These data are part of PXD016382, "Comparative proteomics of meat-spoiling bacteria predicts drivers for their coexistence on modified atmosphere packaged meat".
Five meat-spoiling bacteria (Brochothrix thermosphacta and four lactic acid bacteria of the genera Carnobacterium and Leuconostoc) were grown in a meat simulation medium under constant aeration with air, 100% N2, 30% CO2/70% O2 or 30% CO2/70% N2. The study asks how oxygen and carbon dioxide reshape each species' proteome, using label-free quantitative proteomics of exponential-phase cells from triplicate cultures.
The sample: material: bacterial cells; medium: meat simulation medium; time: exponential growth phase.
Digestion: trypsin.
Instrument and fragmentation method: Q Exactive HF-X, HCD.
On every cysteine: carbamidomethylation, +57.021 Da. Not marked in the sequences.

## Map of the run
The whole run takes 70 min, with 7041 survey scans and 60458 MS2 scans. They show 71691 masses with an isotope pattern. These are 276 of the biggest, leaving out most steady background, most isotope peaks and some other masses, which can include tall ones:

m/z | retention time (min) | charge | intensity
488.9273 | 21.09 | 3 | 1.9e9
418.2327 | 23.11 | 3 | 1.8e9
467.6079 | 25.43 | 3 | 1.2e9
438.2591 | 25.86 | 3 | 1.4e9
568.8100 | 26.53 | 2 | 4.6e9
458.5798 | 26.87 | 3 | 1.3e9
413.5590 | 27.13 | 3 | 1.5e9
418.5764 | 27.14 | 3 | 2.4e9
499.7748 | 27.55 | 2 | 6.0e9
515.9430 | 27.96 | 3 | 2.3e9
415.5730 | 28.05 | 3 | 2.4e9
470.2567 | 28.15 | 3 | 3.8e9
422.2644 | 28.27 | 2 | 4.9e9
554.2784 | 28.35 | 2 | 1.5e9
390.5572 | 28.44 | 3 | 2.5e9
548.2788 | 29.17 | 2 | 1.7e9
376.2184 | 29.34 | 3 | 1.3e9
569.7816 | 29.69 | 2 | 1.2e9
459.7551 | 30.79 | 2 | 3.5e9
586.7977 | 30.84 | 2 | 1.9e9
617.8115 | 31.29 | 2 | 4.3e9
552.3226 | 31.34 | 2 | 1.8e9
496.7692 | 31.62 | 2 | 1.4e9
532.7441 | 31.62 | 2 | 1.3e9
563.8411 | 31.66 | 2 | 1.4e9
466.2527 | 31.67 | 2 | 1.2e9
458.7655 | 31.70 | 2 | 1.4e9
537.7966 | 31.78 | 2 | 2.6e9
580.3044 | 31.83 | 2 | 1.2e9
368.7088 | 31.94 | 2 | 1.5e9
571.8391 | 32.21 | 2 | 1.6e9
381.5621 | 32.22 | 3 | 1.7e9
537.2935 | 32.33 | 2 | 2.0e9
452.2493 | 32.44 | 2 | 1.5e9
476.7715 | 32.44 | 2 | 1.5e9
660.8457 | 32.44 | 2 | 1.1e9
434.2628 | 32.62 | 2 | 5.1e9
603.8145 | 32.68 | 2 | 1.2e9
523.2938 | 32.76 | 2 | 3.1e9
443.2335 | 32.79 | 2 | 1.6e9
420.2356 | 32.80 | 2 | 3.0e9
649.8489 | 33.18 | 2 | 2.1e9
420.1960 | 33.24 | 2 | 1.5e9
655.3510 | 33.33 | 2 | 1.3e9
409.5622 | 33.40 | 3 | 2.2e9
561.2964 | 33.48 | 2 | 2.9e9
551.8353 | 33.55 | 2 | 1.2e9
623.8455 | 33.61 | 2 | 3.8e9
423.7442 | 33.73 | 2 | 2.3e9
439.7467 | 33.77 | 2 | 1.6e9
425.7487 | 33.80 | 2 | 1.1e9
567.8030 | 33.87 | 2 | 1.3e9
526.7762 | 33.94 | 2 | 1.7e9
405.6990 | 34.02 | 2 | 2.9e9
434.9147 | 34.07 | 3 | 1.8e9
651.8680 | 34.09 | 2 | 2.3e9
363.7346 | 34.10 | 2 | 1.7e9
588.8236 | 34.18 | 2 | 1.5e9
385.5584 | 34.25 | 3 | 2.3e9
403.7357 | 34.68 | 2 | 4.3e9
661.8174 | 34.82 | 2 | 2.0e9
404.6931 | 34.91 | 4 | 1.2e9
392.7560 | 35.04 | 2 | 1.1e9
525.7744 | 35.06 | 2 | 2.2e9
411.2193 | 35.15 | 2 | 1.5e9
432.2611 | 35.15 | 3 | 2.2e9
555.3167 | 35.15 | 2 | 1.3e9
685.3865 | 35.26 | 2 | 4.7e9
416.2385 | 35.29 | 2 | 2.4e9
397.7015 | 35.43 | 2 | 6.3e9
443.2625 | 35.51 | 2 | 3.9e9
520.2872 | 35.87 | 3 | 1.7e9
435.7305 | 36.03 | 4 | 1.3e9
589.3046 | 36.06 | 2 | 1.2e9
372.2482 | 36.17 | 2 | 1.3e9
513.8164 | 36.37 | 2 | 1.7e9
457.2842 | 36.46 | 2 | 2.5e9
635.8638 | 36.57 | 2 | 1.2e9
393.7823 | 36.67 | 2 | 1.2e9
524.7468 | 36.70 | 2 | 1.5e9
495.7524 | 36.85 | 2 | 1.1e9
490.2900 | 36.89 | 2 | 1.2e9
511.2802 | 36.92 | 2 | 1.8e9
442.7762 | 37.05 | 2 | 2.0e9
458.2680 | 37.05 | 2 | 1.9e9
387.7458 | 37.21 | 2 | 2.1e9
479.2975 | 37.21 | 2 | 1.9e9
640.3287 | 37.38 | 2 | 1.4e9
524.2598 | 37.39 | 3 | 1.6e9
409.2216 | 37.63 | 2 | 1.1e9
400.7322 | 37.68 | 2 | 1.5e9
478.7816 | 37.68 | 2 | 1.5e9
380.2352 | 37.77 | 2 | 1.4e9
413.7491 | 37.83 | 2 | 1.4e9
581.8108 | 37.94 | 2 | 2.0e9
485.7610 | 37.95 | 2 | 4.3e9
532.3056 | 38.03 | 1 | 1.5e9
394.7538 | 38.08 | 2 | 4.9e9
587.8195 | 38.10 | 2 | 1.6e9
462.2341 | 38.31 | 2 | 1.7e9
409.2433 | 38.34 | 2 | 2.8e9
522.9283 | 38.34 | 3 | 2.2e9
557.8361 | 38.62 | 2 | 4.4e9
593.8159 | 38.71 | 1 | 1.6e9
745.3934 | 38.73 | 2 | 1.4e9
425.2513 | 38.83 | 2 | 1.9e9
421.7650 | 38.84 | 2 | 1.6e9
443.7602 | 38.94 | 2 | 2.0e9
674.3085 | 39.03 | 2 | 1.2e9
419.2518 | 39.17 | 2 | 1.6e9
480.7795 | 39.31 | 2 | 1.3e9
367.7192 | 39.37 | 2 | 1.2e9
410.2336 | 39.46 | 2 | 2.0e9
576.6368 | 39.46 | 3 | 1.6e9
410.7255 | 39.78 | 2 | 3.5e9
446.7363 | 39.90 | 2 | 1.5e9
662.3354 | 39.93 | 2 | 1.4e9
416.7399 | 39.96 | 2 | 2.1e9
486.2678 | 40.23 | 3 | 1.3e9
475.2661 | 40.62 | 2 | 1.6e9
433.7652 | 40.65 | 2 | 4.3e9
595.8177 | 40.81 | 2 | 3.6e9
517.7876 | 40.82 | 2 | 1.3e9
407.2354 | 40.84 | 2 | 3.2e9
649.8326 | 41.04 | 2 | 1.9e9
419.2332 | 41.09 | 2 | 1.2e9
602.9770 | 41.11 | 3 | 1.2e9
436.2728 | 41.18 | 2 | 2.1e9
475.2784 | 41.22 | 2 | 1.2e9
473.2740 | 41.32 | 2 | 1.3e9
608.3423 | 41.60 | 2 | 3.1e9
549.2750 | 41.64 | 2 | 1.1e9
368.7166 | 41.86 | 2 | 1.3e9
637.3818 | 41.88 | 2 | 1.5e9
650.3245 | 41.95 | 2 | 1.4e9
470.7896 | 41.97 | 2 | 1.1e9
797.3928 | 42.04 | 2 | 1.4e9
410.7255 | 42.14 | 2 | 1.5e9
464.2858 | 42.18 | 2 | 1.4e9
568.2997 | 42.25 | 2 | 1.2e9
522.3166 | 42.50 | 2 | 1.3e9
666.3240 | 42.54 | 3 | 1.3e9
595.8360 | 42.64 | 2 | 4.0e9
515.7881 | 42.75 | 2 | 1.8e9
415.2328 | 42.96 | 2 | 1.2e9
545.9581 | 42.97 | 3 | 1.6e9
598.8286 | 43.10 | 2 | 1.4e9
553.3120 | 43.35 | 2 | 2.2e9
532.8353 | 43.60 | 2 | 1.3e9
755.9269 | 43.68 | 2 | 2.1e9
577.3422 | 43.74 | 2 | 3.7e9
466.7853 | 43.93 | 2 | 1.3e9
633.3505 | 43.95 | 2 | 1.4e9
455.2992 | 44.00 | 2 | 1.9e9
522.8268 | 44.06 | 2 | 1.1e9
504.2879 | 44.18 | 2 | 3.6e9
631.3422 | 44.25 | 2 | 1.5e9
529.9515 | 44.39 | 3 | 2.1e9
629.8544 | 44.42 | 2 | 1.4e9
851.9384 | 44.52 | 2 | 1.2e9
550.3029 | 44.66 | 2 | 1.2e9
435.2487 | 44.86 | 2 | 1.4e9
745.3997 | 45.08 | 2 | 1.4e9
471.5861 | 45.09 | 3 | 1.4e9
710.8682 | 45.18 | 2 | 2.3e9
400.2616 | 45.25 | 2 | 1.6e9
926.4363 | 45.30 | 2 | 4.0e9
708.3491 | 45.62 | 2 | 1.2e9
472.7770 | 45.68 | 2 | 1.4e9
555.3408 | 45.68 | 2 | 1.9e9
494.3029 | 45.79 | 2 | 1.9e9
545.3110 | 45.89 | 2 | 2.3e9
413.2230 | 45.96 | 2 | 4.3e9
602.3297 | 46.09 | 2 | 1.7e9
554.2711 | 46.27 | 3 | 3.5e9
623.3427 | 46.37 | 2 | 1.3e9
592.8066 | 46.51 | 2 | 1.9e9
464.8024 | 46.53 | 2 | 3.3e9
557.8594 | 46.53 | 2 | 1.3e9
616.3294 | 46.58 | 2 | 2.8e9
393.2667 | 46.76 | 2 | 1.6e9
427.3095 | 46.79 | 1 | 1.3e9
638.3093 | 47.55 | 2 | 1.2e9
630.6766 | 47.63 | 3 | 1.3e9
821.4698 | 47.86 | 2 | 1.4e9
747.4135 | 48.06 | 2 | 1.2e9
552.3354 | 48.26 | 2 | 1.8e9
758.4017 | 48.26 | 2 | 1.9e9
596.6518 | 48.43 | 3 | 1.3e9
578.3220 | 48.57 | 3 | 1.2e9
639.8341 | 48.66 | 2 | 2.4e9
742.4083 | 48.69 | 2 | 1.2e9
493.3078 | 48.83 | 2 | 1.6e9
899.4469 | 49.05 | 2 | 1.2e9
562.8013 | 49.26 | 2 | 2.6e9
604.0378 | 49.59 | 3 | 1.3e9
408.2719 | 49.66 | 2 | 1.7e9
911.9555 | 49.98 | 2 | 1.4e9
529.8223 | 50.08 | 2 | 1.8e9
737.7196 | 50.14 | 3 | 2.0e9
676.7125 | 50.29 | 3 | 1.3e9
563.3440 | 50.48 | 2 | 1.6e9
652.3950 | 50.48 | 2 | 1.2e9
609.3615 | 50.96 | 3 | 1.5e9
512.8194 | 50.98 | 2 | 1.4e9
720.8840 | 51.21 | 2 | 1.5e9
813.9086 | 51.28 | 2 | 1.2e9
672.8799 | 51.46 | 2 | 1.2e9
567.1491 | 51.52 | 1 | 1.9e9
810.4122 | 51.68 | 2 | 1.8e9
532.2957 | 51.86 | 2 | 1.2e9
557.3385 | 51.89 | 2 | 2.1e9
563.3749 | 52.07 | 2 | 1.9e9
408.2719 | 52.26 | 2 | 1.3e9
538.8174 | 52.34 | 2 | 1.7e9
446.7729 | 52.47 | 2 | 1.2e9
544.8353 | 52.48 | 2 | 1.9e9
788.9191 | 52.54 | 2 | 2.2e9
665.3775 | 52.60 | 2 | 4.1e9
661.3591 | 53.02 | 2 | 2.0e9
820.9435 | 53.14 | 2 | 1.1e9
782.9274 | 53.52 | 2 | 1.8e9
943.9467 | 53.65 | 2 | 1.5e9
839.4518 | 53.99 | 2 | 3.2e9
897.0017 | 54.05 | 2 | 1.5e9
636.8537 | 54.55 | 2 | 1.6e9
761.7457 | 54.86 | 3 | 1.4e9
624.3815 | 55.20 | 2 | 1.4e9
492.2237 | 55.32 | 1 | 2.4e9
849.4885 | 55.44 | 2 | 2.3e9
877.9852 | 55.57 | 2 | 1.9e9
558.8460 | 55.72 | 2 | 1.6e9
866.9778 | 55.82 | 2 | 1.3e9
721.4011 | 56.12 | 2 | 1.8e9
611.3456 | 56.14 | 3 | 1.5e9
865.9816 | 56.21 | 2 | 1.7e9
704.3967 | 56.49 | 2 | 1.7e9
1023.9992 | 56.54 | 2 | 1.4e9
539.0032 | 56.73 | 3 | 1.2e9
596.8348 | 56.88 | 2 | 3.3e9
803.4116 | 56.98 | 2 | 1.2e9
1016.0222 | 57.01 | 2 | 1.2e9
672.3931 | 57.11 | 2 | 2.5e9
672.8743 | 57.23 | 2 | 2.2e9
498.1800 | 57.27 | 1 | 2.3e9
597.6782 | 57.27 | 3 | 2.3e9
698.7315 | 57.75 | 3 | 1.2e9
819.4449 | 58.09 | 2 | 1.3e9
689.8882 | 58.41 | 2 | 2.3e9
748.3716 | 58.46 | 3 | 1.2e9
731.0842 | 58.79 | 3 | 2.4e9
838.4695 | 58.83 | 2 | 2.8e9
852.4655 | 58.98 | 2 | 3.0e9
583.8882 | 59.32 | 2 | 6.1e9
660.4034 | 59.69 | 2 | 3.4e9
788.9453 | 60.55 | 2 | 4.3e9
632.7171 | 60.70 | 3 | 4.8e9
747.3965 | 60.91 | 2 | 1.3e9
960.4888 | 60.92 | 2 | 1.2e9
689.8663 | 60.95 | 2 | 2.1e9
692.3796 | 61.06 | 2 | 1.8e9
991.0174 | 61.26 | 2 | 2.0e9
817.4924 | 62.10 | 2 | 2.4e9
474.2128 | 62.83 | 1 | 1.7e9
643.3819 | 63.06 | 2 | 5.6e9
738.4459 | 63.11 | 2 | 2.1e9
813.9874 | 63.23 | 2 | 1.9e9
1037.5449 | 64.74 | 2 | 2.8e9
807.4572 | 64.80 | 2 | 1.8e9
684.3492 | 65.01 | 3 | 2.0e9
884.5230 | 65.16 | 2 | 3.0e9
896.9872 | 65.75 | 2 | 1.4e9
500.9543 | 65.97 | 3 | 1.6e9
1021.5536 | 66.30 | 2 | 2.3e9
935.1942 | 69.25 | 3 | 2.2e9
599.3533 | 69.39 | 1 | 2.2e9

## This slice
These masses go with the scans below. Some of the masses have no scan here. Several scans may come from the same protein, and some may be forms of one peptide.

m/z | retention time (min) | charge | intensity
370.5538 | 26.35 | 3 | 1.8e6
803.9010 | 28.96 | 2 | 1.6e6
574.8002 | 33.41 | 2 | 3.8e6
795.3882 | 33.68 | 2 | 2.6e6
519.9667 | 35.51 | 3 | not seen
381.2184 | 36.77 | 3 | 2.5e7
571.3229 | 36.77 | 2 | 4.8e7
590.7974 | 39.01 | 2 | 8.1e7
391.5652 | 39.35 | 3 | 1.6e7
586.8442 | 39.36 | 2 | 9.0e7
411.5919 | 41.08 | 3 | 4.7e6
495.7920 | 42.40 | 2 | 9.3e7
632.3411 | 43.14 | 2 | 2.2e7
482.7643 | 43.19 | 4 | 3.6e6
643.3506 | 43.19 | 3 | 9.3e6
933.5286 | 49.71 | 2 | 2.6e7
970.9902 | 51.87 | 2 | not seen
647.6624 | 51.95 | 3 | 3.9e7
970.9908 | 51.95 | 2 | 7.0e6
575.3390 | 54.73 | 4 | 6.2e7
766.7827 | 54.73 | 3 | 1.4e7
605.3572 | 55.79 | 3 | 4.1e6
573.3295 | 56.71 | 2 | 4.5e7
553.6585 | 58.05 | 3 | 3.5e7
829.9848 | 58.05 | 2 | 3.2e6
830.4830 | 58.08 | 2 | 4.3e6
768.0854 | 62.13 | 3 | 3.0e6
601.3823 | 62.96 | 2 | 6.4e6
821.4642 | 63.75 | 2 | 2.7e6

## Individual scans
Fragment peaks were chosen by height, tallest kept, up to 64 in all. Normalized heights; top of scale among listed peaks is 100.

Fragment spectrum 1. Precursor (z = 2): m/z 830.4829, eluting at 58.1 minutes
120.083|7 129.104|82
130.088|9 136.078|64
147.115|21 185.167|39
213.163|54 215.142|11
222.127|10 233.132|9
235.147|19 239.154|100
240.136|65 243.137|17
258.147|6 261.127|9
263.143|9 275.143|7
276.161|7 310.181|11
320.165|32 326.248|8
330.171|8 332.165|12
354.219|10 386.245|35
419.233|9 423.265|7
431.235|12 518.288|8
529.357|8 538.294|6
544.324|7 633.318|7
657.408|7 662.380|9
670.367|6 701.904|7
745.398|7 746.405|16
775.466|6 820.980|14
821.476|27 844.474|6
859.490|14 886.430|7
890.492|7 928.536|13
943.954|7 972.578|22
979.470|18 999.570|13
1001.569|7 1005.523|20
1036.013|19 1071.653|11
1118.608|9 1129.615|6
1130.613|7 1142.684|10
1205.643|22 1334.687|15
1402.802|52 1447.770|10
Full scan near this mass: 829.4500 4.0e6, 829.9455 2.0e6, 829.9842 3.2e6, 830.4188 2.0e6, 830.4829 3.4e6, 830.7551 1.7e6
Labelled peaks:
m/z 147.115: y1 +K
m/z 276.161: y2 +E
m/z 518.288: y4 +EI
m/z 633.318: y5 +D
m/z 746.405: y6 +L
m/z 859.490: y7 +L
m/z 972.578: y8 +L
m/z 1071.653: y9 +V
m/z 1142.684: y10 +A
m/z 1402.802: y12 +PY
m/z 701.904: y12^2+
m/z 354.219: b3 +QKP
m/z 129.104: y1-H2O
m/z 130.088: y1-NH3
m/z 258.147: y2-H2O
m/z 239.154: b2-H2O
m/z 240.136: b2-NH3
m/z 670.367: b6-NH3
m/z 820.980: p-H2O^2+
m/z 821.476: p-NH3^2+
m/z 326.248: VLL internal
m/z 332.165: PYA internal
m/z 431.235: PYAV internal
m/z 544.324: PYAVL internal
m/z 657.408: PYAVLL internal
m/z 136.078: immonium Y
Best hit: QKPYAVLLLDEIEK at M+1 (almost certain)

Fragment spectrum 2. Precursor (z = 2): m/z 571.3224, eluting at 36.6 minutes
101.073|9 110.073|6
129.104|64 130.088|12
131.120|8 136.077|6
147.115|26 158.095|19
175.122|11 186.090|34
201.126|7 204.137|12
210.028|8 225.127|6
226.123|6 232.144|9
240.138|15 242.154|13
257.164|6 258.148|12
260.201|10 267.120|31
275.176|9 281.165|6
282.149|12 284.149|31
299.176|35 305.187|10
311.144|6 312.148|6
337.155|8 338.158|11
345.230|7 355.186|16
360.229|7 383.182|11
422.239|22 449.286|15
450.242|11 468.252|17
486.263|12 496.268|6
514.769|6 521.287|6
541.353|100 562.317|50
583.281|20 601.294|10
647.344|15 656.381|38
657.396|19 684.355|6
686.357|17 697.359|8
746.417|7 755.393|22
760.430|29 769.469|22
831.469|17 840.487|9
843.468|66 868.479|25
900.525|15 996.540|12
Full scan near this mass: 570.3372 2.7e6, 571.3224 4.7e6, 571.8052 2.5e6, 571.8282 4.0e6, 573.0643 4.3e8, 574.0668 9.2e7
Labelled peaks:
m/z 175.122: y1 +R
m/z 232.144: y2 +G
m/z 345.230: y3 +I
m/z 541.353: y5 +PV
m/z 656.381: y6 +D
m/z 769.469: y7 +L
m/z 449.286: y8^2+ +K
m/z 486.263: b4
m/z 601.294: b5 +D
m/z 158.095: y1-NH3
m/z 468.252: b4-H2O
m/z 583.281: b5-H2O
m/z 562.317: p-H2O^2+
Best hit: EDKLDPVIGR (almost certain)

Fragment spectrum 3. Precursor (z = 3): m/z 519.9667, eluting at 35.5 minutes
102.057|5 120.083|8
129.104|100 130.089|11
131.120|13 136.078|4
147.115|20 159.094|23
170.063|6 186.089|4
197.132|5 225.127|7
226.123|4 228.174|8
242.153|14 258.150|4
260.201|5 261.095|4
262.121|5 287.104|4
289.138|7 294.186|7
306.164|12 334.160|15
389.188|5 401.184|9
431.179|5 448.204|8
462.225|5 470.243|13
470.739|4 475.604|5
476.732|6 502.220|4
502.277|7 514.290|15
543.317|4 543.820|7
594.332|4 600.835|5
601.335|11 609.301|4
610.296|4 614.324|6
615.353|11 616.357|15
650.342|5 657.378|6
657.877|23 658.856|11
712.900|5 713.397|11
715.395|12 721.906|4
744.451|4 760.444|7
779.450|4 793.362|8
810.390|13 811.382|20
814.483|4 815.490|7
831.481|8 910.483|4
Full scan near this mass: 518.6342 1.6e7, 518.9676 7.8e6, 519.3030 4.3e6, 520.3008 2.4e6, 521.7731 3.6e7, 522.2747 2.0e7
Labelled peaks:
m/z 147.115: y1 +K
m/z 760.444: y6
m/z 831.481: y7 +A
m/z 594.332: y10^2+ +NEL
m/z 658.856: y11^2+ +E
m/z 715.395: y12^2+ +L
m/z 614.324: b5
m/z 129.104: y1-H2O
m/z 130.089: y1-NH3
m/z 258.150: y2-H2O
m/z 650.342: y11-NH3^2+
m/z 514.290: p-NH3^3+
m/z 779.450: p^2+
m/z 102.057: immonium E
Best hit: KLENELASIRQEK (almost certain)

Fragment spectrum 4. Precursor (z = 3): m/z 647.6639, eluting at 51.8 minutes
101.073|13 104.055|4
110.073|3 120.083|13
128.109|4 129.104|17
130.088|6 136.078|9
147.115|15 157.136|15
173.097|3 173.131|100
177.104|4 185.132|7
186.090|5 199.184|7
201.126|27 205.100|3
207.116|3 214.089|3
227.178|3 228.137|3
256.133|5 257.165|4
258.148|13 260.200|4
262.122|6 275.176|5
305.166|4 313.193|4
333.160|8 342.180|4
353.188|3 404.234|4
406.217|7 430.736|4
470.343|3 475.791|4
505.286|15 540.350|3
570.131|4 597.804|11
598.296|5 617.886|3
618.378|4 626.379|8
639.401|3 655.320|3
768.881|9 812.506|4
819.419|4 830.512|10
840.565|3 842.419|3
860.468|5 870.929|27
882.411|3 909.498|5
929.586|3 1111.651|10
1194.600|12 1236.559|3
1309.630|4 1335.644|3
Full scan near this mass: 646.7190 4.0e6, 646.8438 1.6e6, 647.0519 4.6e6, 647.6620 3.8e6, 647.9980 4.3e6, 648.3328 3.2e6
Labelled peaks:
m/z 147.115: y1 +K
m/z 275.176: y2 +Q
m/z 406.217: y3 +M
m/z 505.286: y4 +V
m/z 882.411: y7 +DFD
m/z 1194.600: y10 +PSK
m/z 597.804: y10^2+
m/z 1309.630: y11 +D
m/z 655.320: y11^2+
m/z 768.881: y14^2+ +GAV
m/z 842.419: y15^2+ +F
m/z 870.929: y16^2+ +G
m/z 201.126: b2 +TV
m/z 258.148: b3 +G
m/z 129.104: y1-H2O
m/z 130.088: y1-NH3
m/z 257.165: y2-H2O
m/z 173.131: a2
m/z 177.104: GF-CO internal
m/z 205.100: GF internal
m/z 228.137: GAV internal
m/z 262.122: GFG internal
m/z 313.193: PSK internal
m/z 333.160: GFGA internal
m/z 101.073: immonium Q
m/z 104.055: immonium M
m/z 120.083: immonium F
Best hit: TVGFGAVDPSKDFDVMQK (almost certain)

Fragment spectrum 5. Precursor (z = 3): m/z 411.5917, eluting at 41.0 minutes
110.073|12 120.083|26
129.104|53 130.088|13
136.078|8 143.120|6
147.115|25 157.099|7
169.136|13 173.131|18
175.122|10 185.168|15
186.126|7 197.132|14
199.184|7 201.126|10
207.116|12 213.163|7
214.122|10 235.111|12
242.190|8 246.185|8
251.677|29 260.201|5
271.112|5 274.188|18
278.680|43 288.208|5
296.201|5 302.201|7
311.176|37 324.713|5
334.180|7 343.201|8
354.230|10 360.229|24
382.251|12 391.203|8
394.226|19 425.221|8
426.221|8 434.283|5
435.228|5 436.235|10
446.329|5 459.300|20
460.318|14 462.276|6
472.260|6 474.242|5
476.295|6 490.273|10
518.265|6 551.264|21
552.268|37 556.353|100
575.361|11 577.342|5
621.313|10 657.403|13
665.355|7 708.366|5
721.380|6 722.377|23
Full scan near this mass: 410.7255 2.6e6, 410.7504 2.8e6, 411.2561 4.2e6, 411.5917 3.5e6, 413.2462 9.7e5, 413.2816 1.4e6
Labelled peaks:
m/z 147.115: y1 +K
m/z 246.185: y2 +V
m/z 360.229: y3 +N
m/z 459.300: y4 +V
m/z 556.353: y5 +P
m/z 278.680: y5^2+
m/z 657.403: y6 +T
m/z 242.190: b2 +LK
m/z 476.295: b4 +SF
m/z 575.361: b5 +V
m/z 129.104: y1-H2O
m/z 130.088: y1-NH3
m/z 343.201: y3-NH3
m/z 311.176: PVN internal
m/z 334.180: SFV internal
m/z 435.228: SFVT internal
m/z 462.276: KSFV internal
m/z 120.083: immonium F
Best hit: LKSFVTPVNVK at M+1 (almost certain)

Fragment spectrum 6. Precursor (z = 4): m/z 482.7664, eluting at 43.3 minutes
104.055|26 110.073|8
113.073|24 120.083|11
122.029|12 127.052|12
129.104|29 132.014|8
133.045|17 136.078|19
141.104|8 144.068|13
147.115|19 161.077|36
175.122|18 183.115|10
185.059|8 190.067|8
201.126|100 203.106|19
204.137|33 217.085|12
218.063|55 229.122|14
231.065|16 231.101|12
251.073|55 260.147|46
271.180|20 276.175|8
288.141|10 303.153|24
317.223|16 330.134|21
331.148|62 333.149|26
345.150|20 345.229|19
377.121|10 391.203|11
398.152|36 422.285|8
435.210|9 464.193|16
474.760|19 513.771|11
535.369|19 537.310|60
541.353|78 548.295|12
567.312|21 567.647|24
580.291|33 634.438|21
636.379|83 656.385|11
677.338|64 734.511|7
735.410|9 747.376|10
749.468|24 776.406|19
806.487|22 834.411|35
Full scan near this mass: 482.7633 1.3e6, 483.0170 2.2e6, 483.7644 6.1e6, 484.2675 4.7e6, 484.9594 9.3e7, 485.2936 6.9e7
Relative to scan 2, this peptide measures about 786.41 Da heavier. Recurring here: that scan's y1, y3, y5 and y6.
Labelled peaks:
m/z 175.122: y1 +R
m/z 345.229: y3 +IG
m/z 541.353: y5 +PV
m/z 271.180: y5^2+
m/z 656.385: y6 +D
m/z 567.312: y15^3+
m/z 229.122: b2 +DL
m/z 580.291: b10^2+
m/z 201.126: a2
m/z 567.647: y15^3+ isotope
Best hit: DLTETAREDKLDPVIGR (highly likely)
Looks chimeric with: CGIVGYIGK, 2+, precursor 483.76. Ions: y1 147.115, y2 204.137, b2 218.063, y3 317.223, b3 331.148, y5 537.310, y6 636.379, y7 749.468, y8 806.487

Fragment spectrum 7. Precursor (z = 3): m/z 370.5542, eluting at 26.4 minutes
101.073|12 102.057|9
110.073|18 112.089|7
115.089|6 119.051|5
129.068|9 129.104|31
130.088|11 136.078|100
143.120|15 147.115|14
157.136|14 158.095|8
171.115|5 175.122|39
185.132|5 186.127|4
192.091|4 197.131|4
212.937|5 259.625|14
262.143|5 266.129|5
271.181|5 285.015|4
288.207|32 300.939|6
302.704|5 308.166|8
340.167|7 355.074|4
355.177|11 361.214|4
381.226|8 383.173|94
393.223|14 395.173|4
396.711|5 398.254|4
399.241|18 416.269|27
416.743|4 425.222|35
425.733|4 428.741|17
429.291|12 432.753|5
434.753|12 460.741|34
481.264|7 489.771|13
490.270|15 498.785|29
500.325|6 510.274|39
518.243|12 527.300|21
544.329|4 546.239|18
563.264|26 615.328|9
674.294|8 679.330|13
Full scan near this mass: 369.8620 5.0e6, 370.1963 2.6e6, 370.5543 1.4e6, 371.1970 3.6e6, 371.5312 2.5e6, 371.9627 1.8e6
Labelled peaks:
m/z 147.115: y1 +K
m/z 262.143: y2 +D
m/z 361.214: y3 +V
m/z 434.753: y7^2+
m/z 498.785: y9^2+ +GA
m/z 171.115: b2 +IG
m/z 129.104: y1-H2O
m/z 130.088: y1-NH3
m/z 490.270: y9-NH3^2+
m/z 143.120: a2
m/z 102.057: immonium E
m/z 110.073: immonium H
Best hit: IGAHEIKVDK (more likely than not)

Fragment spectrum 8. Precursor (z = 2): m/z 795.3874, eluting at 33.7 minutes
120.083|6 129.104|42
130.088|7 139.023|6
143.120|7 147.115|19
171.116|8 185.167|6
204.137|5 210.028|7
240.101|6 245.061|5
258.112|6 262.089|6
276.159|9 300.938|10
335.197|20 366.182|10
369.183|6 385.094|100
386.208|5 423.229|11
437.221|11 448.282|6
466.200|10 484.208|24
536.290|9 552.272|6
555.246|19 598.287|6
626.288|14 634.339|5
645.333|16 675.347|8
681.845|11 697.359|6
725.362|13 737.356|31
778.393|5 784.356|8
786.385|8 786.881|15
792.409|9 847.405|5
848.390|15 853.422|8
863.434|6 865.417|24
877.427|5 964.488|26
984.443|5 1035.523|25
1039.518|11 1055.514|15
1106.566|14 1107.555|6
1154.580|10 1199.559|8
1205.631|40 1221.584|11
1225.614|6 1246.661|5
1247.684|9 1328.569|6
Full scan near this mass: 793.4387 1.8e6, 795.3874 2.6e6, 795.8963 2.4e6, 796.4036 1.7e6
Labelled peaks:
m/z 147.115: y1 +K
m/z 276.159: y2 +E
m/z 423.229: y3 +F
m/z 552.272: y4 +E
m/z 737.356: y6 +GQ
m/z 865.417: y7 +Q
m/z 964.488: y8 +V
m/z 1035.523: y9 +A
m/z 1106.566: y10 +A
m/z 1221.584: y11 +D
m/z 675.347: y12^2+ +K
m/z 369.183: b3 +[Gln->pyro-Glu]-QEK
m/z 484.208: b4 +D
m/z 555.246: b5 +A
m/z 626.288: b6 +A
m/z 725.362: b7 +V
m/z 853.422: b8 +Q
m/z 129.104: y1-H2O
m/z 130.088: y1-NH3
m/z 847.405: y7-H2O
m/z 848.390: y7-NH3
m/z 466.200: b4-H2O
m/z 598.287: a6
m/z 697.359: a7
m/z 786.385: p-H2O^2+
m/z 786.881: p-NH3^2+
m/z 258.112: DAA internal
m/z 386.208: KDAA internal
m/z 120.083: immonium F
Best hit: [Gln->pyro-Glu]-QEKDAAVQGQEFEK (almost certain)

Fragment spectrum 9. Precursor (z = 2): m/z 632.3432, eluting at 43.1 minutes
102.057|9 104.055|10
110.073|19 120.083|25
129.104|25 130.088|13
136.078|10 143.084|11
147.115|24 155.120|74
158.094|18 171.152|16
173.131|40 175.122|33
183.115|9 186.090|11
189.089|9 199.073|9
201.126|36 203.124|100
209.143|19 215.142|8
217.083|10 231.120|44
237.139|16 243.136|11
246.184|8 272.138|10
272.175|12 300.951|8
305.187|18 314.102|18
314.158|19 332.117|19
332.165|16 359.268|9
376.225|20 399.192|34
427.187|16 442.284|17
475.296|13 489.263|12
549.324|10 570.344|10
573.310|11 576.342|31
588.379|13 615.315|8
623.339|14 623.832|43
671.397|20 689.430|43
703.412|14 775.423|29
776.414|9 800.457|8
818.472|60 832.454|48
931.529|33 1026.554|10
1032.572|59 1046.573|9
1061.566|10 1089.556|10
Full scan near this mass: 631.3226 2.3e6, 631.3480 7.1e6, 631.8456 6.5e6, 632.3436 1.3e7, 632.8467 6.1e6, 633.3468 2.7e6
Labelled peaks:
m/z 147.115: y1 +K
m/z 305.187: y3 +GT
m/z 376.225: y4 +A
m/z 475.296: y5 +V
m/z 576.342: y6 +T
m/z 689.430: y7 +L
m/z 818.472: y8 +E
m/z 1046.573: y10 +DI
m/z 217.083: b2 +ES
m/z 332.117: b3 +D
m/z 129.104: y1-H2O
m/z 130.088: y1-NH3
m/z 800.457: y8-H2O
m/z 199.073: b2-H2O
m/z 314.102: b3-H2O
m/z 427.187: b4-H2O
m/z 102.057: a1
m/z 189.089: a2
Best hit: ESDIELTVAGTK at M+1 (highly likely)
Looks chimeric with: NAFRPEFLNR, 2+, precursor 632.33. Ions: y1 175.122, b2 186.090, b4 489.263, y4 549.324, y6 775.423, y7 931.529, b9 1089.556

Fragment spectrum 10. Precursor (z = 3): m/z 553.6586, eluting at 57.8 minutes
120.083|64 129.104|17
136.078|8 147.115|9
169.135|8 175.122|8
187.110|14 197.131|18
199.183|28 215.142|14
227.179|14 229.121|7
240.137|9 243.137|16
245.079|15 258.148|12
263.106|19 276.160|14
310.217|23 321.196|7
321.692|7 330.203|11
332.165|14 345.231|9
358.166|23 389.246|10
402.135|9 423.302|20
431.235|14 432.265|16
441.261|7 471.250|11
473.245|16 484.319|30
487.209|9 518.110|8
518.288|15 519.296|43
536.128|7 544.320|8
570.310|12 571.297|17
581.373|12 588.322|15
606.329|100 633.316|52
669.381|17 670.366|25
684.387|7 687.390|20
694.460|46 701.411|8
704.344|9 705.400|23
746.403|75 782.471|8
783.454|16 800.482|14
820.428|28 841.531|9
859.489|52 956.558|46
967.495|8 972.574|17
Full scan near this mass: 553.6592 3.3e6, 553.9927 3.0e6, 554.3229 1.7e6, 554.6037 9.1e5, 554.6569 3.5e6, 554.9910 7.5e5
Labelled peaks:
m/z 147.115: y1 +K
m/z 276.160: y2 +E
m/z 389.246: y3 +I
m/z 518.288: y4 +E
m/z 633.316: y5 +D
m/z 746.403: y6 +L
m/z 859.489: y7 +L
m/z 972.574: y8 +L
m/z 588.322: b5
m/z 687.390: b6 +V
m/z 800.482: b7 +L
m/z 129.104: y1-H2O
m/z 258.148: y2-H2O
m/z 240.137: b2-NH3
m/z 120.083: b2-H2O^2+
m/z 570.310: b5-H2O
m/z 571.297: b5-NH3
m/z 669.381: b6-H2O
m/z 670.366: b6-NH3
m/z 782.471: b7-H2O
m/z 783.454: b7-NH3
m/z 332.165: PYA internal
m/z 358.166: LDE internal
m/z 431.235: PYAV internal
m/z 471.250: LLDE internal
m/z 487.209: DEIE internal
m/z 544.320: PYAVL internal
m/z 136.078: immonium Y
Best hit: QKPYAVLLLDEIEK (almost certain)

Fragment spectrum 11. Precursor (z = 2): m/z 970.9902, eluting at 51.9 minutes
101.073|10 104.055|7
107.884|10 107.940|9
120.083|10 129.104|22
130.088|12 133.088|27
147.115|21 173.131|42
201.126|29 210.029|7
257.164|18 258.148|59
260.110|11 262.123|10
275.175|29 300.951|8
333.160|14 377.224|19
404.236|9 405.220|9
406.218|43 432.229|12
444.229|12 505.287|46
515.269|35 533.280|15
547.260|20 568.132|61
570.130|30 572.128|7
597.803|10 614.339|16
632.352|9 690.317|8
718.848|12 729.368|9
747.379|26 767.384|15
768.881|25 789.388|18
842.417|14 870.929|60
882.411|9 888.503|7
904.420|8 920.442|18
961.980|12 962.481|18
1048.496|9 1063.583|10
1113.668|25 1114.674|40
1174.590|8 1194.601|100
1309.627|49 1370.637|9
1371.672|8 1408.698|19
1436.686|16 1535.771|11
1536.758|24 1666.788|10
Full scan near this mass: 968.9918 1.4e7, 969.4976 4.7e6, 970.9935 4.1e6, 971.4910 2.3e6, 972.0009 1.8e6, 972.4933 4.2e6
The same neutral mass as scan 4, at another charge and at about the same time. Shared peaks include scan 4's y4, y7, y10, y10^2+, y11, y14^2+, y15^2+ and y16^2+.
Labelled peaks:
m/z 147.115: y1 +K
m/z 275.175: y2 +Q
m/z 406.218: y3 +M
m/z 505.287: y4 +V
m/z 767.384: y6 +FD
m/z 882.411: y7 +D
m/z 1194.601: y10 +PSK
m/z 597.803: y10^2+
m/z 1309.627: y11 +D
m/z 1408.698: y12 +V
m/z 1536.758: y14 +GA
m/z 768.881: y14^2+
m/z 842.417: y15^2+ +F
m/z 870.929: y16^2+ +G
m/z 201.126: b2 +TV
m/z 258.148: b3 +G
m/z 405.220: b4 +F
m/z 533.280: b6 +GA
m/z 632.352: b7 +V
m/z 747.379: b8 +D
m/z 1174.590: b12
m/z 1436.686: b14 +FD
m/z 718.848: b14^2+
m/z 1535.771: b15 +V
m/z 1666.788: b16 +M
m/z 129.104: y1-H2O
m/z 130.088: y1-NH3
m/z 257.164: y2-H2O
m/z 444.229: b5-H2O
m/z 515.269: b6-H2O
m/z 614.339: b7-H2O
m/z 729.368: b8-H2O
m/z 173.131: a2
m/z 377.224: a4
m/z 961.980: p-H2O^2+
m/z 962.481: p-NH3^2+
m/z 260.110: MQ internal
m/z 262.123: GFG internal
m/z 333.160: GFGA internal
m/z 690.317: PSKDFD internal
m/z 101.073: immonium Q
m/z 104.055: immonium M
m/z 120.083: immonium F
Best hit: TVGFGAVDPSKDFDVMQK (almost certain)

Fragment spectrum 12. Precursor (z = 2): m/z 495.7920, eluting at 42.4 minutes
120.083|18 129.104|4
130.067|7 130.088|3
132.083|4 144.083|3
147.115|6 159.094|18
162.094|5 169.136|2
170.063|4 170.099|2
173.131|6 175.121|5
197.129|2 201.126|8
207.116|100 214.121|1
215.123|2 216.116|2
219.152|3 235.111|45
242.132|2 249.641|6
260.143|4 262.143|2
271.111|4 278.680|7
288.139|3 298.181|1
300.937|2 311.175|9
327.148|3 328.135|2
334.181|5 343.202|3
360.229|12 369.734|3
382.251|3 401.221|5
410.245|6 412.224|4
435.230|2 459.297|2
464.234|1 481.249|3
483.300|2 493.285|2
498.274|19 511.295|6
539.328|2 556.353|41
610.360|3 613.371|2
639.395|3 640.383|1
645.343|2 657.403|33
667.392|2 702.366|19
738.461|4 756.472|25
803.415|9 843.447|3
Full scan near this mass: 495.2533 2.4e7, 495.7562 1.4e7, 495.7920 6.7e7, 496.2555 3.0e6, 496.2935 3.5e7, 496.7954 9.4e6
Labelled peaks:
m/z 147.115: y1 +K
m/z 360.229: y3 +NV
m/z 459.297: y4 +V
m/z 556.353: y5 +P
m/z 278.680: y5^2+
m/z 657.403: y6 +T
m/z 756.472: y7 +V
m/z 235.111: b2 +SF
m/z 334.181: b3 +V
m/z 435.230: b4 +T
m/z 129.104: y1-H2O
m/z 130.088: y1-NH3
m/z 343.202: y3-NH3
m/z 539.328: y5-NH3
m/z 639.395: y6-H2O
m/z 738.461: y7-H2O
m/z 369.734: y7-H2O^2+
m/z 207.116: a2
m/z 169.136: PV-CO internal
m/z 173.131: VT-CO internal
m/z 197.129: PV internal
m/z 201.126: VT internal
m/z 214.121: VN internal
m/z 298.181: VTP internal
m/z 311.175: PVN internal
m/z 410.245: PVNV internal
m/z 412.224: TPVN internal
m/z 120.083: immonium F
Best hit: SFVTPVNVK (almost certain)
Looks chimeric with: WTGFPPER, 2+, precursor 495.25. Ions: y1 175.121, b2 288.139, y3 401.221, y4 498.274, y5 645.343, y6 702.366, y7 803.415

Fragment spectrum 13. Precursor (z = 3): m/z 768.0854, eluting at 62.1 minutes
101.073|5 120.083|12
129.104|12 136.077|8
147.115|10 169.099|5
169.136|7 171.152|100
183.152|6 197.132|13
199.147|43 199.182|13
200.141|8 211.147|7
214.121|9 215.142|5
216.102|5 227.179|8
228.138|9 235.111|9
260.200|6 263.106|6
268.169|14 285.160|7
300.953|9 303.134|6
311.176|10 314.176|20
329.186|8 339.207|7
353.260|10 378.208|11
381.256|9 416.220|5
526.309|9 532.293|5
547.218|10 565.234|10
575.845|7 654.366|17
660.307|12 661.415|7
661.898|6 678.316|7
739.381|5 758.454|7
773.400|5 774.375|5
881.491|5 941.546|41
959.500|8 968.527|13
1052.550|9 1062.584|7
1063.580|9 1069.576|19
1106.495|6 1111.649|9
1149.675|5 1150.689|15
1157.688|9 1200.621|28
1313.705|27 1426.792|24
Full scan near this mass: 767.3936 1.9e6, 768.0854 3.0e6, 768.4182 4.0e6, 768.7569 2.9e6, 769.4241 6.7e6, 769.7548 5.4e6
Labelled peaks:
m/z 147.115: y1 +K
m/z 260.200: y2 +I
m/z 526.309: y4 +HE
m/z 654.366: y6 +GA
m/z 881.491: y8 +NI
m/z 968.527: y9 +S
m/z 1069.576: y10 +T
m/z 1200.621: y11 +M
m/z 1313.705: y12 +I
m/z 1426.792: y13 +I
m/z 1052.550: y19^2+
m/z 199.147: b2 +VV
m/z 314.176: b3 +D
m/z 129.104: y1-H2O
m/z 171.152: a2
m/z 197.132: TI-H2O internal
m/z 199.182: II-CO internal
m/z 200.141: NI-CO internal
m/z 215.142: TI internal
m/z 216.102: NT internal
m/z 227.179: II internal
m/z 228.138: NI internal
m/z 235.111: FS internal
m/z 263.106: DF internal
m/z 285.160: NIG internal
m/z 303.134: SNT internal
m/z 311.176: NTI-H2O internal
m/z 329.186: NTI internal
m/z 416.220: SNTI internal
m/z 120.083: immonium F
Best hit: VVDFSNTIIIMTSNIGAHEIK (almost certain)

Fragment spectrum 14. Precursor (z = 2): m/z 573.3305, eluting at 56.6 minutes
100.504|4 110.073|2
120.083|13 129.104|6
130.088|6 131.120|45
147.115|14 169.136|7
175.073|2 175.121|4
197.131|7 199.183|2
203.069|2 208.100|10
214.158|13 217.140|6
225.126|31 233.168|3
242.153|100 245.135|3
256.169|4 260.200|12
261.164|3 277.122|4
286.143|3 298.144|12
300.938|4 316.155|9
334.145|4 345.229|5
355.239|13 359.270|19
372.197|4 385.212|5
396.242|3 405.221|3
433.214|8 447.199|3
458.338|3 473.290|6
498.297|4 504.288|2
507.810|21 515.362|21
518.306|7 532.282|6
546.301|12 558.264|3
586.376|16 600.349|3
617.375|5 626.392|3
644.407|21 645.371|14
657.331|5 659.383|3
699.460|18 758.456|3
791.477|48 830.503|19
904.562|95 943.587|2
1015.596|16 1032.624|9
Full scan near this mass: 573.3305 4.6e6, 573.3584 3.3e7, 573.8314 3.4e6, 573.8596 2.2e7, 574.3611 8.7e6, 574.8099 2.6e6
Labelled peaks:
m/z 175.121: y1 +R
m/z 345.229: y3 +GL
m/z 473.290: y4 +Q
m/z 586.376: y5 +L
m/z 699.460: y6 +I
m/z 830.503: y7 +M
m/z 943.587: y8 +I
m/z 203.069: b2 +DS
m/z 316.155: b3 +I
m/z 447.199: b4 +M
m/z 298.144: b3-H2O
m/z 175.073: a2
Best hit: DSIMILQGLR (highly likely)

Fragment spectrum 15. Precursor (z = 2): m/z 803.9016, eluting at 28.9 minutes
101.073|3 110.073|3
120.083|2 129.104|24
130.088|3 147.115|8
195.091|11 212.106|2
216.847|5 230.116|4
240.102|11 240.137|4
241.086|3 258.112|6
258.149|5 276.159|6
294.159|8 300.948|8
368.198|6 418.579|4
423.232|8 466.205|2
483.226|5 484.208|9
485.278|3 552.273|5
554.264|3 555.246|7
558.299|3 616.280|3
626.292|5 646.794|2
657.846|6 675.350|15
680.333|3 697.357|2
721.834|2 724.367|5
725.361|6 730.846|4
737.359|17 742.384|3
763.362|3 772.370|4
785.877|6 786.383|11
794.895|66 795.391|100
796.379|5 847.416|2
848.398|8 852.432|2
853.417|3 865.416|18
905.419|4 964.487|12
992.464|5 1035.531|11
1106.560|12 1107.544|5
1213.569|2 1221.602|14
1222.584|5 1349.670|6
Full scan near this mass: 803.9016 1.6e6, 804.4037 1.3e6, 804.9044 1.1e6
Compared with scan 8, this peptide measures about 17.03 Da heavier. Recurring here: scan 8's y4, y6, y7, y8, y9, y10, y11 and y12^2+. Shifted by that mass: that scan's b7 to 742.384.
Labelled peaks:
m/z 147.115: y1 +K
m/z 276.159: y2 +E
m/z 423.232: y3 +F
m/z 552.273: y4 +E
m/z 680.333: y5 +Q
m/z 737.359: y6 +G
m/z 865.416: y7 +Q
m/z 964.487: y8 +V
m/z 1035.531: y9 +A
m/z 1106.560: y10 +A
m/z 1221.602: y11 +D
m/z 1349.670: y12 +K
m/z 675.350: y12^2+
m/z 258.112: b2 +QE
m/z 742.384: b7
m/z 730.846: b13^2+
m/z 129.104: y1-H2O
m/z 130.088: y1-NH3
m/z 258.149: y2-H2O
m/z 847.416: y7-H2O
m/z 848.398: y7-NH3
m/z 240.102: b2-H2O
m/z 241.086: b2-NH3
m/z 368.198: b3-H2O
m/z 483.226: b4-H2O
m/z 484.208: b4-NH3
m/z 554.264: b5-H2O
m/z 555.246: b5-NH3
m/z 626.292: b6-NH3
m/z 724.367: b7-H2O
m/z 725.361: b7-NH3
m/z 852.432: b8-H2O
m/z 853.417: b8-NH3
m/z 721.834: b13-H2O^2+
m/z 101.073: a1
m/z 230.116: a2
m/z 794.895: p-H2O^2+
m/z 795.391: p-NH3^2+
m/z 120.083: immonium F
Best hit: QEKDAAVQGQEFEK (almost certain)

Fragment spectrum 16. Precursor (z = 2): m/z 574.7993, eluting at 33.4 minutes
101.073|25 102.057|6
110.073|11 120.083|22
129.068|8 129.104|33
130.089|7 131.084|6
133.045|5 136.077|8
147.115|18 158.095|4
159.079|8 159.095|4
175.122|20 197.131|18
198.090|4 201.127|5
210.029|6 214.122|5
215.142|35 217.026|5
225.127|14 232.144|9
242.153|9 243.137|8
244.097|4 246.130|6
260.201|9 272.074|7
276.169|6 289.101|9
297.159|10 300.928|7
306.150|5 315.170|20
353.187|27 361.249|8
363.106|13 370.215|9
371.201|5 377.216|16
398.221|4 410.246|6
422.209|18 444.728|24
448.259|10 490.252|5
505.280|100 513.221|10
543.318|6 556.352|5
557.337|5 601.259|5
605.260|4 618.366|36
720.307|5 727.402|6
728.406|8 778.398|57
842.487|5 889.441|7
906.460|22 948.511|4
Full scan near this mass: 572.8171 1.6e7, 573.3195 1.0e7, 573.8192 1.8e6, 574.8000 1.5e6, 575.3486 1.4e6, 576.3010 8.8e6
Labelled peaks:
m/z 175.122: y1 +R
m/z 276.169: y2 +T
m/z 377.216: y3 +T
m/z 448.259: y4 +A
m/z 505.280: y5 +G
m/z 618.366: y6 +I
m/z 778.398: y7 +C
m/z 906.460: y8 +Q
m/z 243.137: b2 +EL
m/z 371.201: b3 +Q
m/z 158.095: y1-NH3
m/z 444.728: y8-H2O^2+
m/z 225.127: b2-H2O
m/z 353.187: b3-H2O
m/z 513.221: b4-H2O
m/z 102.057: a1
m/z 215.142: a2
m/z 129.068: GA internal
m/z 242.153: LQ internal
m/z 289.101: QC internal
m/z 101.073: immonium Q
m/z 133.045: immonium C(cam)
Best hit: ELQCIGATTR (almost certain)

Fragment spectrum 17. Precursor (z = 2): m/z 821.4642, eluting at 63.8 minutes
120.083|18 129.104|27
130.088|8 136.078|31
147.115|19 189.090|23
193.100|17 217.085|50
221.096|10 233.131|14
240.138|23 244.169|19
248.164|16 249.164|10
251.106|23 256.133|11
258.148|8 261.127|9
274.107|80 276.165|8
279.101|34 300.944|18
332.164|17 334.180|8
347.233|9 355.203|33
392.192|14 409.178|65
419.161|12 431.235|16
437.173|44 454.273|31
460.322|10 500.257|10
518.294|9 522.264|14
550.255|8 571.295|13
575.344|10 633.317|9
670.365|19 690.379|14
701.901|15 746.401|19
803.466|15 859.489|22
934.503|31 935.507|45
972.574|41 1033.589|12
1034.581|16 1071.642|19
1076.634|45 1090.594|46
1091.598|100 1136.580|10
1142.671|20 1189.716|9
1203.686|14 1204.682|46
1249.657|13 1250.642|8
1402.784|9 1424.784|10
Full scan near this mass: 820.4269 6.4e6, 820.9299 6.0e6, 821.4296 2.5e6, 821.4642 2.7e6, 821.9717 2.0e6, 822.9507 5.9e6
Relative to scan 10, this peptide measures about 17.04 Da lighter. Recurring here: that scan's y1, y4, y5, y6, y7 and y8. Moved by the same mass: scan 10's b5 to 571.295, b6 to 670.365.
Labelled peaks:
m/z 147.115: y1 +K
m/z 518.294: y4 +EIE
m/z 633.317: y5 +D
m/z 746.401: y6 +L
m/z 859.489: y7 +L
m/z 972.574: y8 +L
m/z 1071.642: y9 +V
m/z 1142.671: y10 +A
m/z 701.901: y12^2+ +PY
m/z 240.138: b2 +[Gln->pyro-Glu]-QK
m/z 500.257: b4 +PY
m/z 571.295: b5 +A
m/z 670.365: b6 +V
m/z 129.104: y1-H2O
m/z 130.088: y1-NH3
m/z 258.148: y2-H2O
m/z 332.164: PYA internal
m/z 334.180: YAV internal
m/z 431.235: PYAV internal
m/z 136.078: immonium Y
Best hit: [Gln->pyro-Glu]-QKPYAVLLLDEIEK (highly likely)

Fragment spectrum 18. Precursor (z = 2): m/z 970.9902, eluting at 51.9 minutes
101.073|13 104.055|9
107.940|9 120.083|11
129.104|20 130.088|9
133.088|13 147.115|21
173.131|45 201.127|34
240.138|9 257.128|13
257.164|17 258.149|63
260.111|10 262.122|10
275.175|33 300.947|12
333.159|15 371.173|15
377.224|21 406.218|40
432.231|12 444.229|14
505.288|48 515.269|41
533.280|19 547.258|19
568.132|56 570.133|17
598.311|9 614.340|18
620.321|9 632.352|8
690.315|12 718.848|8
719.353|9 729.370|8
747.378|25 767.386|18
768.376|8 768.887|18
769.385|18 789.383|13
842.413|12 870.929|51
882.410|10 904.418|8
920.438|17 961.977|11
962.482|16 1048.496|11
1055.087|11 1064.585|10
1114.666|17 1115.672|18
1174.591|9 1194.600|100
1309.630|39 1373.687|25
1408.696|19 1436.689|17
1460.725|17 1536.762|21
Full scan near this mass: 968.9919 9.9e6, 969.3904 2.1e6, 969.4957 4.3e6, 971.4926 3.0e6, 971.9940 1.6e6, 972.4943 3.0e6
Same precursor as scan 11 and at about the same time. Shared peaks include that scan's y7, y10, y11, y12, y14, y14^2+, y15^2+ and y16^2+.
Labelled peaks:
m/z 147.115: y1 +K
m/z 275.175: y2 +Q
m/z 406.218: y3 +M
m/z 505.288: y4 +V
m/z 620.321: y5 +D
m/z 767.386: y6 +F
m/z 882.410: y7 +D
m/z 1194.600: y10 +PSK
m/z 1309.630: y11 +D
m/z 1408.696: y12 +V
m/z 1536.762: y14 +GA
m/z 768.887: y14^2+
m/z 842.413: y15^2+ +F
m/z 870.929: y16^2+ +G
m/z 201.127: b2 +TV
m/z 258.149: b3 +G
m/z 533.280: b6 +FGA
m/z 632.352: b7 +V
m/z 747.378: b8 +D
m/z 1174.591: b12
m/z 1436.689: b14 +FD
m/z 718.848: b14^2+
m/z 129.104: y1-H2O
m/z 130.088: y1-NH3
m/z 257.164: y2-H2O
m/z 240.138: b3-H2O
m/z 444.229: b5-H2O
m/z 515.269: b6-H2O
m/z 614.340: b7-H2O
m/z 729.370: b8-H2O
m/z 173.131: a2
m/z 961.977: p-H2O^2+
m/z 962.482: p-NH3^2+
m/z 260.111: MQ internal
m/z 262.122: GFG internal
m/z 333.159: GFGA internal
m/z 690.315: PSKDFD internal
m/z 101.073: immonium Q
m/z 104.055: immonium M
m/z 120.083: immonium F
m/z 719.353: b14^2+ isotope
m/z 769.385: y14^2+ isotope
Best hit: TVGFGAVDPSKDFDVMQK (almost certain)

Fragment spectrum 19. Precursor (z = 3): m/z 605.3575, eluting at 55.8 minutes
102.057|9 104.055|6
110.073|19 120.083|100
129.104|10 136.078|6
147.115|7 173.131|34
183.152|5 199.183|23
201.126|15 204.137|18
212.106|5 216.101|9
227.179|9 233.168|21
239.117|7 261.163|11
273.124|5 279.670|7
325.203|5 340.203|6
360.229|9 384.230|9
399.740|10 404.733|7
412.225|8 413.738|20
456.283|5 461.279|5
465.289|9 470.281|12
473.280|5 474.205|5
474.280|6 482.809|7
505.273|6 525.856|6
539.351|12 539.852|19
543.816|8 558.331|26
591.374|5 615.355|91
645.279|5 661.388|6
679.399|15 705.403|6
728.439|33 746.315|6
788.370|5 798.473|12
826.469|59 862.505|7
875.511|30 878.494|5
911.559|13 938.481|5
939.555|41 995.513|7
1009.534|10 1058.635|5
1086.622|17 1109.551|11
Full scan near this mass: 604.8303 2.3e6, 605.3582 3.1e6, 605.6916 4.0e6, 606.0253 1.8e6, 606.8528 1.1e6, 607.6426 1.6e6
Labelled peaks:
m/z 147.115: y1 +K
m/z 204.137: y2 +G
m/z 360.229: y4 +GV
m/z 461.279: y5 +T
m/z 558.331: y6 +P
m/z 279.670: y6^2+
m/z 615.355: y7 +G
m/z 728.439: y8 +L
m/z 875.511: y9 +F
m/z 325.203: b3 +PAR
m/z 679.399: b7
m/z 340.203: b7^2+
m/z 826.469: b8 +F
m/z 413.738: b8^2+
m/z 939.555: b9 +I
m/z 470.281: b9^2+
m/z 1086.622: b10 +F
m/z 543.816: b10^2+
m/z 129.104: y1-H2O
m/z 661.388: b7-H2O
m/z 404.733: b8-H2O^2+
m/z 798.473: a8
m/z 911.559: a9
m/z 1058.635: a10
m/z 233.168: FI-CO internal
m/z 261.163: FI internal
m/z 412.225: PTGVG internal
m/z 120.083: immonium F
Best hit: PARPIGSFIFLGPTGVGK (almost certain)

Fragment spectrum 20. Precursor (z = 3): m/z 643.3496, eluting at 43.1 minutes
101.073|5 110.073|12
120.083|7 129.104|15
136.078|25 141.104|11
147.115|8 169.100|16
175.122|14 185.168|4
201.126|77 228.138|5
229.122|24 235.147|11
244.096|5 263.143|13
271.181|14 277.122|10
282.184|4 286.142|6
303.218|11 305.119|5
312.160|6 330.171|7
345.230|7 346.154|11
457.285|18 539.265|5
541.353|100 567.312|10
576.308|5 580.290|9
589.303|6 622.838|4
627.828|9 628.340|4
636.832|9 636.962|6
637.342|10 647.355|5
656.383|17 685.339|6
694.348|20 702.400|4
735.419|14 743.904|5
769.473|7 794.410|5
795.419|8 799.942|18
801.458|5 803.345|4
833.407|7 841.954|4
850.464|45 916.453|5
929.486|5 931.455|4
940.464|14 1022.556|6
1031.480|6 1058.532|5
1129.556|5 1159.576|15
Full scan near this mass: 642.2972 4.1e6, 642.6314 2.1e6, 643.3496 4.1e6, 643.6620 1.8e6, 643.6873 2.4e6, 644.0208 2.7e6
The same neutral mass as scan 6, in a different charge state and at about the same time. Shared peaks include scan 6's b2, b10^2+, y1, y3, y5, y5^2+, y6 and y15^3+.
Labelled peaks:
m/z 175.122: y1 +R
m/z 345.230: y3 +IG
m/z 541.353: y5 +PV
m/z 271.181: y5^2+
m/z 656.383: y6 +D
m/z 769.473: y7 +L
m/z 735.419: y13^2+
m/z 799.942: y14^2+ +E
m/z 850.464: y15^2+ +T
m/z 567.312: y15^3+
m/z 229.122: b2 +DL
m/z 330.171: b3 +T
m/z 916.453: b8
m/z 1031.480: b9 +D
m/z 1159.576: b10 +K
m/z 580.290: b10^2+
m/z 636.832: b11^2+ +L
m/z 694.348: b12^2+ +D
m/z 841.954: y15-NH3^2+
m/z 312.160: b3-H2O
m/z 627.828: b11-H2O^2+
m/z 685.339: b12-H2O^2+
m/z 201.126: a2
m/z 637.342: p-H2O^3+
Best hit: DLTETAREDKLDPVIGR (almost certain)

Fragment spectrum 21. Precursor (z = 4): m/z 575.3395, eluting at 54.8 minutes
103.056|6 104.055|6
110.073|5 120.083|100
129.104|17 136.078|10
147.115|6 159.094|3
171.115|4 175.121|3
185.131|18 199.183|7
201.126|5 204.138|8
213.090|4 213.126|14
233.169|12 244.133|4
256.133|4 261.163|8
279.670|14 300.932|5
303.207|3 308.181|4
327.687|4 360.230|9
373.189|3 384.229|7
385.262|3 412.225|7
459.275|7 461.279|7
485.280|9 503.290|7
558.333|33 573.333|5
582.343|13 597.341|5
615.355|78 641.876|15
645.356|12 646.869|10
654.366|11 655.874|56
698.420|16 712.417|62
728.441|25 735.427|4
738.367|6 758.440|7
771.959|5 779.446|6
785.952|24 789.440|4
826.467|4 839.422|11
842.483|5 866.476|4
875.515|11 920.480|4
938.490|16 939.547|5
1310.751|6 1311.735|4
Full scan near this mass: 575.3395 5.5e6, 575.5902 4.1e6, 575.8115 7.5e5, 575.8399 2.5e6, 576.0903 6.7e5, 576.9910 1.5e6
Compared with scan 19, this peptide measures about 484.28 Da heavier. Shared peaks include that scan's y2, y4, y5, y6, y6^2+, y7, y8 and y9. Moved by the same mass, divided by the ion's charge: scan 19's b8 to 1310.751 (b13 here), b8^2+ to 655.874 (b13^2+ here), b9^2+ to 712.417 (b14^2+ here), b10^2+ to 785.952 (b15^2+ here).
Labelled peaks:
m/z 147.115: y1 +K
m/z 204.138: y2 +G
m/z 303.207: y3 +V
m/z 360.230: y4 +G
m/z 461.279: y5 +T
m/z 558.333: y6 +P
m/z 279.670: y6^2+
m/z 615.355: y7 +G
m/z 308.181: y7^2+
m/z 728.441: y8 +L
m/z 875.515: y9 +F
m/z 485.280: b5
m/z 1310.751: b13
m/z 655.874: b13^2+
m/z 712.417: b14^2+ +I
m/z 785.952: b15^2+ +F
m/z 129.104: y1-H2O
m/z 597.341: y7-H2O
m/z 573.333: b12-H2O^2+
m/z 646.869: b13-H2O^2+
m/z 171.115: GL internal
m/z 213.090: DP internal
m/z 233.169: FI-CO internal
m/z 244.133: KD internal
m/z 256.133: GPT internal
m/z 261.163: FI internal
m/z 412.225: KDPA internal
m/z 120.083: immonium F
Best hit: AGLKDPARPIGSFIFLGPTGVGK (almost certain)

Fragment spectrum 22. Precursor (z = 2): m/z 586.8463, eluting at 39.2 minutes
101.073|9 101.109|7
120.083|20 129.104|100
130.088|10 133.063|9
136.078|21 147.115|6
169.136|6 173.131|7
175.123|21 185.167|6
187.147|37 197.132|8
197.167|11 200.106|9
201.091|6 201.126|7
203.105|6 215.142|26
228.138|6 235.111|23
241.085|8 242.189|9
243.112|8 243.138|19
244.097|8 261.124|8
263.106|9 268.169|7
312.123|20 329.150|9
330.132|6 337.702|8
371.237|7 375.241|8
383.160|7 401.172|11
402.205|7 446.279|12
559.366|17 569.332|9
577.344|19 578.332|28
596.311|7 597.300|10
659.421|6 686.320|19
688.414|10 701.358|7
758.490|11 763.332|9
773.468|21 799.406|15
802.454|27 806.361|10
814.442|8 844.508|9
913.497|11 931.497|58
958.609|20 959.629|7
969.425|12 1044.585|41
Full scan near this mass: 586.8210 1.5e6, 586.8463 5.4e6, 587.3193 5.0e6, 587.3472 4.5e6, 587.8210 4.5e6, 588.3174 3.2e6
Labelled peaks:
m/z 175.123: y1 +R
m/z 375.241: y3 +SI
m/z 446.279: y4 +A
m/z 559.366: y5 +L
m/z 688.414: y6 +E
m/z 802.454: y7 +N
m/z 931.497: y8 +E
m/z 1044.585: y9 +L
m/z 242.189: b2 +KL
m/z 371.237: b3 +E
m/z 596.311: b5-H2O
m/z 597.300: b5-NH3
m/z 101.109: a1
m/z 578.332: p-NH3^2+
Best hit: KLENELASIR (almost certain)

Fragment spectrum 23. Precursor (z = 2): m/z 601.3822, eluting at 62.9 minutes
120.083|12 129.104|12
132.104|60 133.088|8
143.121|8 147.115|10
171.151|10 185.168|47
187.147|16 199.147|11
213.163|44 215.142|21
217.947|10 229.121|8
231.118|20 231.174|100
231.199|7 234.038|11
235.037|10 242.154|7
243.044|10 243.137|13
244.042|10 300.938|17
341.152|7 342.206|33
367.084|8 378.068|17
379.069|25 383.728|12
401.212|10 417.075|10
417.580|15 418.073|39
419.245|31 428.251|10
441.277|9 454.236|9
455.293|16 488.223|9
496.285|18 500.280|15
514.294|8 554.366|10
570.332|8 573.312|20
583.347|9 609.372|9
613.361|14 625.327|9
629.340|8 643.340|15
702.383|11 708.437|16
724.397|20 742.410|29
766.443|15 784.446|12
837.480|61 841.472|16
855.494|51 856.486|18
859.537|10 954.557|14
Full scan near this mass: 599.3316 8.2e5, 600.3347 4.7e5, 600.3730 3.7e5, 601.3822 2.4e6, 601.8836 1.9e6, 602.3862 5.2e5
Labelled peaks:
m/z 147.115: y1 +K
m/z 213.163: b2 +VI
m/z 342.206: b3 +E
m/z 441.277: b4 +V
m/z 554.366: b5 +L
m/z 129.104: y1-H2O
m/z 185.168: a2
Best hit: VIEVLSRRTK at M+1 (more likely than not)

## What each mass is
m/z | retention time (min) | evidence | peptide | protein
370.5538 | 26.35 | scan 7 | IGAHEIKVDK (uncertain) | ATP-dependent Clp protease ATP-binding subunit (A0A1D2KCM1), if the peptide is right
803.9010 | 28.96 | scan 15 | QEKDAAVQGQEFEK | ATP-dependent Clp protease ATP-binding subunit (A0A1D2KCM1)
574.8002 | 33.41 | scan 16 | ELQCIGATTR | ATP-dependent Clp protease ATP-binding subunit (A0A1D2KCM1)
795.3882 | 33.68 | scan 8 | [Gln->pyro-Glu]-QEKDAAVQGQEFEK | ATP-dependent Clp protease ATP-binding subunit (A0A1D2KCM1)
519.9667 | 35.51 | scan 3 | KLENELASIRQEK | ATP-dependent Clp protease ATP-binding subunit (A0A1D2KCM1)
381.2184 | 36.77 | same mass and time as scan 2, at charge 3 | EDKLDPVIGR | ATP-dependent Clp protease ATP-binding subunit (A0A1D2KCM1)
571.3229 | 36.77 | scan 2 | EDKLDPVIGR | ATP-dependent Clp protease ATP-binding subunit (A0A1D2KCM1)
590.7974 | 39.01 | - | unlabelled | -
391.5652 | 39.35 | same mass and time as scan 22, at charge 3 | KLENELASIR | ATP-dependent Clp protease ATP-binding subunit (A0A1D2KCM1)
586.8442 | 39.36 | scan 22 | KLENELASIR | ATP-dependent Clp protease ATP-binding subunit (A0A1D2KCM1)
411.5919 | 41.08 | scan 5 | LKSFVTPVNVK at M+1 | ATP-dependent Clp protease ATP-binding subunit (A0A1D2KCM1)
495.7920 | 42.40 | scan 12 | SFVTPVNVK | ATP-dependent Clp protease ATP-binding subunit (A0A1D2KCM1)
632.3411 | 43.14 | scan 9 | ESDIELTVAGTK at M+1 | pnp
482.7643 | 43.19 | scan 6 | DLTETAREDKLDPVIGR | ATP-dependent Clp protease ATP-binding subunit (A0A1D2KCM1)
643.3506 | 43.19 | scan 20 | DLTETAREDKLDPVIGR | ATP-dependent Clp protease ATP-binding subunit (A0A1D2KCM1)
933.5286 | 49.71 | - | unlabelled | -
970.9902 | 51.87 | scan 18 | TVGFGAVDPSKDFDVMQK | ATP-dependent Clp protease ATP-binding subunit (A0A1D2KCM1)
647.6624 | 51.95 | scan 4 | TVGFGAVDPSKDFDVMQK | ATP-dependent Clp protease ATP-binding subunit (A0A1D2KCM1)
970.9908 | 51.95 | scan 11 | TVGFGAVDPSKDFDVMQK | ATP-dependent Clp protease ATP-binding subunit (A0A1D2KCM1)
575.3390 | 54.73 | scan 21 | AGLKDPARPIGSFIFLGPTGVGK | ATP-dependent Clp protease ATP-binding subunit (A0A1D2KCM1)
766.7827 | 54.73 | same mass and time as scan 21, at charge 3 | AGLKDPARPIGSFIFLGPTGVGK | ATP-dependent Clp protease ATP-binding subunit (A0A1D2KCM1)
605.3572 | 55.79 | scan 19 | PARPIGSFIFLGPTGVGK | ATP-dependent Clp protease ATP-binding subunit (A0A1D2KCM1)
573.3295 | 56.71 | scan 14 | DSIMILQGLR | ATP-dependent Clp protease ATP-binding subunit (A0A1D2KCM1)
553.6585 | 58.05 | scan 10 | QKPYAVLLLDEIEK | ATP-dependent Clp protease ATP-binding subunit (A0A1D2KCM1)
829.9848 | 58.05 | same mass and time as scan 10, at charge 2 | QKPYAVLLLDEIEK | ATP-dependent Clp protease ATP-binding subunit (A0A1D2KCM1)
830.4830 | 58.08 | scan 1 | QKPYAVLLLDEIEK at M+1 | ATP-dependent Clp protease ATP-binding subunit (A0A1D2KCM1)
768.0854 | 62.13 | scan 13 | VVDFSNTIIIMTSNIGAHEIK | ATP-dependent Clp protease ATP-binding subunit (A0A1D2KCM1)
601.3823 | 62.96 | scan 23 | VIEVLSRRTK at M+1 (uncertain) | ATP-dependent Clp protease ATP-binding subunit (A0A1D2KCM1), if the peptide is right
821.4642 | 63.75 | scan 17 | [Gln->pyro-Glu]-QKPYAVLLLDEIEK | ATP-dependent Clp protease ATP-binding subunit (A0A1D2KCM1)

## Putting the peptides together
- Scans 1, 2, 3, 4, 5, 6, 8, 10, 11, 12, 13, 14, 15, 16, 17, 18, 19, 20, 21 and 22: 14 peptides of ATP-dependent Clp protease ATP-binding subunit (CNY62_06330, A0A1D2KCM1). These scans cover residues 168-184, 307-316, 345-354, 403-437, 528-550, 607-620, 645-665 and 669-686 of its 833 residues. Scans 7 and 23 may belong here too.